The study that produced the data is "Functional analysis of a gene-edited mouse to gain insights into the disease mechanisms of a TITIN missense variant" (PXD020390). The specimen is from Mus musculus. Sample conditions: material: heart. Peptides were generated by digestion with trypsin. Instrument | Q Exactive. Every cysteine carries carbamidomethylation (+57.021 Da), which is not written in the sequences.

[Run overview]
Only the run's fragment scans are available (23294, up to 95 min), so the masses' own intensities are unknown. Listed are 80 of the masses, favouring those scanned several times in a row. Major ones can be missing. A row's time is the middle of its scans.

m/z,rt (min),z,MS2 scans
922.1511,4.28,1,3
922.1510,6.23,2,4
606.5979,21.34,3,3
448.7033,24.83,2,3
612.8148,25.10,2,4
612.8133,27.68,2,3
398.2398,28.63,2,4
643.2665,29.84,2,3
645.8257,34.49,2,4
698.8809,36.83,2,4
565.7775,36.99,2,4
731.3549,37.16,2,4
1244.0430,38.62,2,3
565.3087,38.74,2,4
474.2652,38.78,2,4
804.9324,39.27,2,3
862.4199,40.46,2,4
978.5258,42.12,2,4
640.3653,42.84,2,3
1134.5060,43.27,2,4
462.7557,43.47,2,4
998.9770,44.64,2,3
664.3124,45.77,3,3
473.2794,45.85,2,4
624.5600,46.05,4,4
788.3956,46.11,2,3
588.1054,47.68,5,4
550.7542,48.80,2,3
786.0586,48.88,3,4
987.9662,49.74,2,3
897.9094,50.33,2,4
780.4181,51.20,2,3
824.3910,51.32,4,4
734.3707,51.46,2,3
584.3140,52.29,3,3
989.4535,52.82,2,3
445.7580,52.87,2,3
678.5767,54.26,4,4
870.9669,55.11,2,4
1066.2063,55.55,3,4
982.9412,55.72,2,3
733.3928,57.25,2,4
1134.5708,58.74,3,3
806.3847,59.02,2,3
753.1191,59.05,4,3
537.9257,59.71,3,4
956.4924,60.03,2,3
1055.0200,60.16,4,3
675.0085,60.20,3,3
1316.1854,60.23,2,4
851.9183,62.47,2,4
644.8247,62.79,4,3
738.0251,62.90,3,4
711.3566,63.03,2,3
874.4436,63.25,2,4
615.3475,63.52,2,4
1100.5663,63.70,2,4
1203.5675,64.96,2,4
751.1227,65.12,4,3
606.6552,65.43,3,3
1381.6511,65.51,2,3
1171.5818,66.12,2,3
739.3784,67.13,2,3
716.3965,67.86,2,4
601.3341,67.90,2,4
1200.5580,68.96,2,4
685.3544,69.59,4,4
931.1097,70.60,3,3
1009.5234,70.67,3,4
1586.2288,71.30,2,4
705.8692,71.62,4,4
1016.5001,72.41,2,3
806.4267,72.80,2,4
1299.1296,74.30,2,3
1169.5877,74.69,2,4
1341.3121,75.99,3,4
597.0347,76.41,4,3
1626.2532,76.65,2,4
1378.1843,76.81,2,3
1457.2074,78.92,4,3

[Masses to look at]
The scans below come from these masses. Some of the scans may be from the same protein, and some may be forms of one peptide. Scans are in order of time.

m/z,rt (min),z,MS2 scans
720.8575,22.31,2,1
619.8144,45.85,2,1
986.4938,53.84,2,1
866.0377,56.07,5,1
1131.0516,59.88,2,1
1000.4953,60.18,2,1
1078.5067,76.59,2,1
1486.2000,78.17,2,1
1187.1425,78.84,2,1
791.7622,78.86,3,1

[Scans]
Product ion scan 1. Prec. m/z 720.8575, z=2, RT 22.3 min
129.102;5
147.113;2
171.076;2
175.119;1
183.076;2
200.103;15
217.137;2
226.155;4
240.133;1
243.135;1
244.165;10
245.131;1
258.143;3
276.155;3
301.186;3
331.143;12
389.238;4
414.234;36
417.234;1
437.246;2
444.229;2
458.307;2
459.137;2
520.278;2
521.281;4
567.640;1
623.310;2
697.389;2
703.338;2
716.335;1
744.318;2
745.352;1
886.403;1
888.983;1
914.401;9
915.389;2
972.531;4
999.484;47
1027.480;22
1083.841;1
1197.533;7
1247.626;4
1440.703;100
Assignments: no ion series assigned
Peptide candidates: unassigned

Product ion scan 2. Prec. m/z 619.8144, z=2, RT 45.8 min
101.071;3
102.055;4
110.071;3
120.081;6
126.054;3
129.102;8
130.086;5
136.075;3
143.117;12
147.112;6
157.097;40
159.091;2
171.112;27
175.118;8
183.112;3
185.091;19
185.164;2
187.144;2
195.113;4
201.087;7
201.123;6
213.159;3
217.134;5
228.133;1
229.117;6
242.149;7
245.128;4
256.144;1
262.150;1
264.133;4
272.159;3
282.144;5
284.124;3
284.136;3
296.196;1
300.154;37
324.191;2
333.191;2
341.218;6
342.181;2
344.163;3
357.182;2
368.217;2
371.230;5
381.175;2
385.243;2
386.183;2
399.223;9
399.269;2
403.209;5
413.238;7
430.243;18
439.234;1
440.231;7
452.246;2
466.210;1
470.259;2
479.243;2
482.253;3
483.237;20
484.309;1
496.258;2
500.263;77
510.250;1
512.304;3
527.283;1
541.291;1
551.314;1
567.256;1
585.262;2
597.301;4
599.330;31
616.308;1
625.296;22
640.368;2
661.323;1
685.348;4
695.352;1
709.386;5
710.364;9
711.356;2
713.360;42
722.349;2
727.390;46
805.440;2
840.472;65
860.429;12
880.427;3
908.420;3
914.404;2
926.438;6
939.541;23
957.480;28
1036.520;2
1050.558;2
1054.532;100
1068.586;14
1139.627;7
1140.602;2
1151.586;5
Assignments: y1 +K at 147.11; y2 +W at 333.19; y3 +P at 430.24; y5 +GE at 616.31; y6 +P at 713.36; y6++ at 357.18; y7 +F at 860.43; y8 +P at 957.48; y8++ at 479.24; y9 +P at 1054.53; y10 +P at 1151.59; b2 +SP at 185.09; b3 +P at 282.14; y1-H2O at 129.10; y1-NH3 at 130.09; y6-H2O at 695.35; y9-H2O at 1036.52; b3-H2O at 264.13; a2 at 157.10; int. PGE at 284.12; int. PPF at 342.18; int. PGEP at 381.18; int. PPPF at 439.23; int. PGEPW at 567.26; int. PPFPGE at 625.30; imm E at 102.06; imm F at 120.08; imm W at 159.09
Peptide candidates:
* SPPPFPGEPWK, probability 99%
Likely co-fragmented peptide: VAEVLQVPPMR [z=2] - b2 at 171.11; y1 at 175.12; b3 at 300.15; b4 at 399.22; y3 at 403.21; y4 at 500.26; b5 at 512.30; y5 at 599.33; b6 at 640.37; y6 at 727.39; y7 at 840.47; y8 at 939.54; y9 at 1068.59; y10 at 1139.63

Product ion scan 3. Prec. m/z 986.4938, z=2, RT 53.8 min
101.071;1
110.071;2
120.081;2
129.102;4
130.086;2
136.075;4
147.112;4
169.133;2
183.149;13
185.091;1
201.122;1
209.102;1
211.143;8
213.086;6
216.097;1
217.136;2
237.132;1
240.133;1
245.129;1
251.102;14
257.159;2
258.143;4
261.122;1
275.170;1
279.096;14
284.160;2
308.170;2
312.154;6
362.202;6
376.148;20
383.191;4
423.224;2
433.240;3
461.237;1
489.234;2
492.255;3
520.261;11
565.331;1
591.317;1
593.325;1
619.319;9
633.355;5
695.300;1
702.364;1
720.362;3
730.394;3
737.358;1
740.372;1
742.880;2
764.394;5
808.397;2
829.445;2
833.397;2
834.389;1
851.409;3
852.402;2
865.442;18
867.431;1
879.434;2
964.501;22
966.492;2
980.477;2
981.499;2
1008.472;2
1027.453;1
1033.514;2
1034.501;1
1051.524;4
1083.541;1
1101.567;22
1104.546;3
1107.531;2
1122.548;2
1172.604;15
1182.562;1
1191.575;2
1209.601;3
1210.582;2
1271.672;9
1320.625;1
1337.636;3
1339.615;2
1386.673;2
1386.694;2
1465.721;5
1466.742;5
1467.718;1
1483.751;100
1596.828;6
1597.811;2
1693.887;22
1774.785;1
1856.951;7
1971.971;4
Assignments: y1 +K at 147.11; y2 +Q at 275.17; y3 +S at 362.20; y4 +A at 433.24; y6 +LS at 633.36; y7 +M at 764.39; y8 +T at 865.44; y9 +V at 964.50; y10 +H at 1101.57; y11 +A at 1172.60; y12 +V at 1271.67; y13 +D at 1386.69; y14 +P at 1483.75; y15 +L at 1596.83; y16 +P at 1693.89; y17 +Y at 1856.95; b2 +DY at 279.10; b3 +P at 376.15; b4 +L at 489.23; b9 at 1008.47; b10 +V at 1107.53; y1-H2O at 129.10; y1-NH3 at 130.09; y2-H2O at 257.16; y2-NH3 at 258.14; a2 at 251.10; a4 at 461.24; a9 at 980.48; p at 1971.97; int. PL-CO at 183.15; int. PD-CO at 185.09; int. VT at 201.12; int. AH at 209.10; int. PL at 211.14; int. PD at 213.09; int. SQ at 216.10; int. ML-CO at 217.14; int. HV at 237.13; int. ML at 245.13; int. YP at 261.12; int. VAH at 308.17; int. PDV at 312.15; int. PDVA at 383.19; int. PLPD at 423.22; int. PLPDVA at 593.33; int. PDVAHV at 619.32; imm Q at 101.07; imm H at 110.07; imm Y at 136.08
Peptide candidates:
* DYPLPDVAHVTMLSASQK, probability 99%

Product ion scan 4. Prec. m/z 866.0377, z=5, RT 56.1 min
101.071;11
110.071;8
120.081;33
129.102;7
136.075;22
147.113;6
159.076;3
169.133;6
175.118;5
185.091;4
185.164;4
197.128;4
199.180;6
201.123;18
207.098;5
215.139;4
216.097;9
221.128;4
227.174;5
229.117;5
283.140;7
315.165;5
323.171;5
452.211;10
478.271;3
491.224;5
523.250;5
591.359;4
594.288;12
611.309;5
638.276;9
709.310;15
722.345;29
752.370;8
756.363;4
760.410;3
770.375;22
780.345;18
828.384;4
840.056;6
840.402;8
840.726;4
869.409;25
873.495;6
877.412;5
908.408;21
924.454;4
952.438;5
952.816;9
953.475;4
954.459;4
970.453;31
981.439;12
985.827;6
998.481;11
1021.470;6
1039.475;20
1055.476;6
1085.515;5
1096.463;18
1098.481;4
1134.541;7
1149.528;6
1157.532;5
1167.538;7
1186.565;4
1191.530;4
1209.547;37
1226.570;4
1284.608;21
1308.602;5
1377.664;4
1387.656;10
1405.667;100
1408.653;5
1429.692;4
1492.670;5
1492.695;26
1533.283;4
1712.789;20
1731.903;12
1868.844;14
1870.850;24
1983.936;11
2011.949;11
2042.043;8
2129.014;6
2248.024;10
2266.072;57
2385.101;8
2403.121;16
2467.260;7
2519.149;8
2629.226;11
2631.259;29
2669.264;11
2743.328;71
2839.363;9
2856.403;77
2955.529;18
Assignments: no ion series assigned
Peptide candidates: no peptide assigned

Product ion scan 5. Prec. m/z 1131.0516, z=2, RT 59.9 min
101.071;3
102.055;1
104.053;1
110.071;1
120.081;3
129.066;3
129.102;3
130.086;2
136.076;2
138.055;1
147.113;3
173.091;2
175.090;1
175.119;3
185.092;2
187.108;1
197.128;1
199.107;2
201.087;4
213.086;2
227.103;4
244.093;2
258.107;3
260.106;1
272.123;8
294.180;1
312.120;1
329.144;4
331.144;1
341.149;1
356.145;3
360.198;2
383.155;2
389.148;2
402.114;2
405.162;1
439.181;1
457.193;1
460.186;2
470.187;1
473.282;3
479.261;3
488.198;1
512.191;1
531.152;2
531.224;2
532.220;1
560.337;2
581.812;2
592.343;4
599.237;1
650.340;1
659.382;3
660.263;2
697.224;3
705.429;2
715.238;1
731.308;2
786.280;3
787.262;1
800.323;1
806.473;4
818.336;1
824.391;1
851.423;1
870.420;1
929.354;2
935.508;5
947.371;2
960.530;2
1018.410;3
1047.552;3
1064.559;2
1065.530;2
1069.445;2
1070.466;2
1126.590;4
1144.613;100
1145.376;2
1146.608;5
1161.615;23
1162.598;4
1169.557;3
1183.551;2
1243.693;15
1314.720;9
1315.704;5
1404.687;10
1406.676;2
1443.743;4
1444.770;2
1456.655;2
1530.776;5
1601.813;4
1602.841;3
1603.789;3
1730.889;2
Assignments: y1 +R at 175.12; y3 +GQ at 360.20; y4 +L at 473.28; y6 +SV at 659.38; y9 +GML at 960.53; y10 +S at 1047.55; y11 +P at 1144.61; y12 +V at 1243.69; y13 +A at 1314.72; y14 +E at 1443.74; y15 +S at 1530.78; y16 +A at 1601.81; y17 +E at 1730.89; b2 +AE at 201.09; b3 +A at 272.12; b5 +MQ at 531.22; b6 +E at 660.26; b7 +A at 731.31; b8 +S at 818.34; b9 +E at 947.37; b10 +A at 1018.41; y11-H2O at 1126.59; b8-H2O at 800.32; b9-H2O at 929.35; a2 at 173.09; int. PS at 185.09; int. SV at 187.11; int. VP at 197.13; int. QE at 258.11; int. MQ at 260.11; int. QEA at 329.14; int. AMQ at 331.14; int. MQE at 389.15; int. EAMQ at 460.19; imm Q at 101.07; imm E at 102.06; imm M at 104.05
Peptide candidates:
* AEAMQEASEAVPSGMLSVLGQR, probability 99%

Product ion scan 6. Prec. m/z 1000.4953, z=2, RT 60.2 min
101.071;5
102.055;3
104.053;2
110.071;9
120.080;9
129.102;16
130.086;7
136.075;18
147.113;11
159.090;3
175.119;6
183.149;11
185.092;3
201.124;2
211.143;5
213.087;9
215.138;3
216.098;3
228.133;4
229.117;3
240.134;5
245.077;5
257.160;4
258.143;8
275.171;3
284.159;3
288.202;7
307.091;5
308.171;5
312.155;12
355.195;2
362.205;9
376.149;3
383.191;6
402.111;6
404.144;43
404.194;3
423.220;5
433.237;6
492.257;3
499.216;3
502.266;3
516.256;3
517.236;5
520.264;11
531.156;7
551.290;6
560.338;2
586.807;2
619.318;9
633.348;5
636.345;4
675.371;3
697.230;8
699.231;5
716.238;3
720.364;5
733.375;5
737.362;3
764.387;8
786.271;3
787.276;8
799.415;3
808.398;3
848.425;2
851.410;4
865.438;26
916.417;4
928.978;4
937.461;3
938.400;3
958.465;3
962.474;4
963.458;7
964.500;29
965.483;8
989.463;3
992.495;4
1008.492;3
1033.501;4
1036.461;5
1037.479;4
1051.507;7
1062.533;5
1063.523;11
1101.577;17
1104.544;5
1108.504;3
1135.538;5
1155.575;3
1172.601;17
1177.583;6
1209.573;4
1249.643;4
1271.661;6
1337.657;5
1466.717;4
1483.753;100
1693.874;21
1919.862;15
Against scan 3, the neutral mass is about 28.00 Da heavier. Recurring here: scan 3's y7, y8, y9, y10, y11, y12, y14 and y16. Moved by the same mass: scan 3's b2 to 307.09, b3 to 404.14, b4 to 517.24, b9 to 1036.46, b10 to 1135.54.
Assignments: y1 +K at 147.11; y2 +Q at 275.17; y3 +S at 362.21; y4 +A at 433.24; y5 +S at 520.26; y6 +L at 633.35; y7 +M at 764.39; y8 +T at 865.44; y9 +V at 964.50; y10 +H at 1101.58; y10++ at 551.29; y11 +A at 1172.60; y11++ at 586.81; y12 +V at 1271.66; y12++ at 636.35; y14 +PD at 1483.75; y16 +PL at 1693.87; y17++ +Y at 928.98; b2 +(+27.99)-DY at 307.09; b3 +P at 404.14; b4 +L at 517.24; b9 at 1036.46; b10 +V at 1135.54; y1-H2O at 129.10; y1-NH3 at 130.09; y2-H2O at 257.16; y2-NH3 at 258.14; y5-H2O at 502.27; y8-NH3 at 848.43; y11-NH3 at 1155.58; y14-NH3 at 1466.72; y14-H2O++ at 733.38; b4-H2O at 499.22; a3 at 376.15; int. PL-CO at 183.15; int. PD-CO at 185.09; int. VT at 201.12; int. PL at 211.14; int. PD at 213.09; int. SQ at 216.10; int. VAH at 308.17; int. PDV at 312.16; int. PDVA at 383.19; int. PLPD at 423.22; int. PDVAHV at 619.32; imm Q at 101.07; imm M at 104.05; imm H at 110.07; imm Y at 136.08
Peptide candidates:
* (+27.99)-DYPLPDVAHVTMLSASQK, probability 90%

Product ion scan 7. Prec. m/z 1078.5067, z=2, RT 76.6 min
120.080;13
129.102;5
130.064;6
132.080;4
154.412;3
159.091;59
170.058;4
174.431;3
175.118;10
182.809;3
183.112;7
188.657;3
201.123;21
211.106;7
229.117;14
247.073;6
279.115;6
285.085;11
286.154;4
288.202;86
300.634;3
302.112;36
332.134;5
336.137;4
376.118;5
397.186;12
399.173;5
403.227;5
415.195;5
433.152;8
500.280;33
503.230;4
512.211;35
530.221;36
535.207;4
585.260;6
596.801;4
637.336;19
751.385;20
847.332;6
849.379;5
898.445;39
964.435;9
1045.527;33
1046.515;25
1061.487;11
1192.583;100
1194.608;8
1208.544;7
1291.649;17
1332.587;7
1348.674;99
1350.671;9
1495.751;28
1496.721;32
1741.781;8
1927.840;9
Assignments: y1 +R at 175.12; y2 +L at 288.20; y3 +D at 403.23; y4 +P at 500.28; y5 +H at 637.34; y6 +N at 751.39; y7 +F at 898.45; y8 +F at 1045.53; y9 +F at 1192.58; y9++ at 596.80; y10 +V at 1291.65; y11 +G at 1348.67; y12 +F at 1495.75; b2 +EV at 229.12; b3 +W at 415.20; b4 +D at 530.22; b2-H2O at 211.11; b3-H2O at 397.19; b4-H2O at 512.21; b7-H2O at 847.33; a2 at 201.12; int. DM at 247.07; int. MF at 279.12; int. VW at 286.15; int. WD at 302.11; int. MFG at 336.14; int. FNH at 399.17; int. WDM at 433.15; imm F at 120.08; imm W at 159.09
Peptide candidates:
* EVWDMFGVFFFNHPDLR, probability 99%

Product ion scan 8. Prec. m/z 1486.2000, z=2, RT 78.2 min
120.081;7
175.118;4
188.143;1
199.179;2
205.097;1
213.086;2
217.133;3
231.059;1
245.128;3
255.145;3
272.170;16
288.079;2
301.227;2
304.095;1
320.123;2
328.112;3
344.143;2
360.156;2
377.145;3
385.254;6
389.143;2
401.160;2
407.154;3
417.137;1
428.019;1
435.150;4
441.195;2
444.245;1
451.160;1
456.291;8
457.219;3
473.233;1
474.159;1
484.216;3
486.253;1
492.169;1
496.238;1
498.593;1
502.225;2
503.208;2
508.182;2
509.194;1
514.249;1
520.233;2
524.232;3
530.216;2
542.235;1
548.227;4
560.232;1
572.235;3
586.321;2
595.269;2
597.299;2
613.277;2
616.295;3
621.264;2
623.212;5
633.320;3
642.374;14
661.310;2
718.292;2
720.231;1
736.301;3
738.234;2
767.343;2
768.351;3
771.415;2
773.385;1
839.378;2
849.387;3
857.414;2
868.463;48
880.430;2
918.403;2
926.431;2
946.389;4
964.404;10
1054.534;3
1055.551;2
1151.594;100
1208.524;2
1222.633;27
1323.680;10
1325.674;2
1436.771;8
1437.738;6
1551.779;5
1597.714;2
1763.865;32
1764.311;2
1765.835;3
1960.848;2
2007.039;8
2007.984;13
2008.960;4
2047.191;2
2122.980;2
Assignments: y1 +R at 175.12; y2 +P at 272.17; y3 +L at 385.25; y4 +A at 456.29; y5 +W at 642.37; y6 +E at 771.42; y7 +P at 868.46; y8 +W at 1054.53; y9 +P at 1151.59; y10 +A at 1222.63; y11 +T at 1323.68; y12 +L at 1436.77; y13 +D at 1551.78; y15 +PD at 1763.87; y17 +PF at 2007.98; b5 at 514.25; b6 +F at 661.31; b9 +GMD at 964.40; b11 +PF at 1208.52; y2-NH3 at 255.15; b5-H2O at 496.24; b9-H2O at 946.39; a2 at 199.18; a5 at 486.25; a6 at 633.32; int. GF at 205.10; int. DP at 213.09; int. PF-CO at 217.13; int. DD at 231.06; int. PF at 245.13; int. DDG at 288.08; int. GMD at 304.10; int. DGF at 320.12; int. PDD at 328.11; int. LDD at 344.14; int. DPF at 360.16; int. DGFG at 377.15; int. DDGF at 435.15; int. PDDL at 441.20; int. FGMD at 451.16; int. PEWA at 484.22; int. PFPDD at 572.24; int. PEWAL at 597.30; int. PDDLTA at 613.28; int. PWPEWA at 767.34; imm F at 120.08
Peptide candidates:
* LLDDGFGMDPFPDDLTAPWPEWALPR, probability 99%

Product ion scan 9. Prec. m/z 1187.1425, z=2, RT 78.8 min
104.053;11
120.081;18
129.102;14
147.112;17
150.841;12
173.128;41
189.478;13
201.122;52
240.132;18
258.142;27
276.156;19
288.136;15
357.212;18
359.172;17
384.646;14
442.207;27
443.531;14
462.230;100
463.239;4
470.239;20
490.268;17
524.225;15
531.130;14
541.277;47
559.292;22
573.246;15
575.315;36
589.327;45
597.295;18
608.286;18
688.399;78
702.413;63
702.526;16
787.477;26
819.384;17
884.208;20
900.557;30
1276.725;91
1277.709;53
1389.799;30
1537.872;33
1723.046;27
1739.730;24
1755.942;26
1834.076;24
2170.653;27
Assignments: y1 +K at 147.11; y2 +E at 276.16; y3 +W at 462.23; y4 +I at 575.32; y5 +L at 688.40; y6 +V at 787.48; y7 +L at 900.56; y11 at 1276.73; y12 +I at 1389.80; b2 +TV at 201.12; b4 +VG at 357.21; b6 +MA at 559.29; y1-H2O at 129.10; y2-H2O at 258.14; b5-H2O at 470.24; b6-H2O at 541.28; b8-H2O at 819.38; a2 at 173.13; int. VGM at 288.14; int. VGMA at 359.17; imm M at 104.05; imm F at 120.08
Peptide candidates:
* TVVGMAMFFIGFTALVLIWEK, probability 99%

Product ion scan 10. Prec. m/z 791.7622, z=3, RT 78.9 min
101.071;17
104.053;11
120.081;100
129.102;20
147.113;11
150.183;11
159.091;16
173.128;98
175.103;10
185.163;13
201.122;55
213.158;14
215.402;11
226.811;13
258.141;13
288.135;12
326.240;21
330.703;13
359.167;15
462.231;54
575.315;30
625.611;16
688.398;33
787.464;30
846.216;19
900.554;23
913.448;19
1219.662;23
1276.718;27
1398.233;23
The same neutral mass as scan 9, in a different charge state and at about the same time. Recurring here: that scan's b2, y1, y3, y4, y5, y6, y7 and y11.
Assignments: y1 +K at 147.11; y3 +WE at 462.23; y4 +I at 575.32; y5 +L at 688.40; y6 +V at 787.46; y7 +L at 900.55; y11 at 1276.72; b2 +TV at 201.12; y1-H2O at 129.10; y2-H2O at 258.14; a2 at 173.13; int. LV-CO at 185.16; int. LV at 213.16; int. VGM at 288.14; int. LVL at 326.24; imm M at 104.05; imm F at 120.08; imm W at 159.09
Peptide candidates:
* TVVGMAMFFIGFTALVLIWEK, probability 90%

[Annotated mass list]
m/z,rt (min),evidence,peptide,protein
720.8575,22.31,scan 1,no label,-
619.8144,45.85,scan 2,SPPPFPGEPWK,Hspb8
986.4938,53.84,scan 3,DYPLPDVAHVTMLSASQK,Cox4i1
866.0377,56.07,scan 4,no label,-
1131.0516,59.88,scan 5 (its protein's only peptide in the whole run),AEAMQEASEAVPSGMLSVLGQR,Mcat (rests on one peptide)
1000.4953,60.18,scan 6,(+27.99)-DYPLPDVAHVTMLSASQK,Cox4i1
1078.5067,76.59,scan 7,EVWDMFGVFFFNHPDLR,Ndufs3
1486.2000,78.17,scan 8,LLDDGFGMDPFPDDLTAPWPEWALPR,Hspb8
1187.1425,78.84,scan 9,TVVGMAMFFIGFTALVLIWEK,Cox4i1
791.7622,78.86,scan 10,TVVGMAMFFIGFTALVLIWEK,Cox4i1

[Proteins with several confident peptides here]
- Scans 2 and 8: 2 peptides of Heat shock protein beta-8 (Hspb8, Q9JK92). These scans cover residues 30-55 and 87-97 of its 196 residues.
- Scans 3, 6, 9 and 10: 2 peptides of Cytochrome c oxidase subunit 4 isoform 1, mitochondrial (Cox4i1, P19783). These scans cover residues 43-60 and 102-122 of its 169 residues.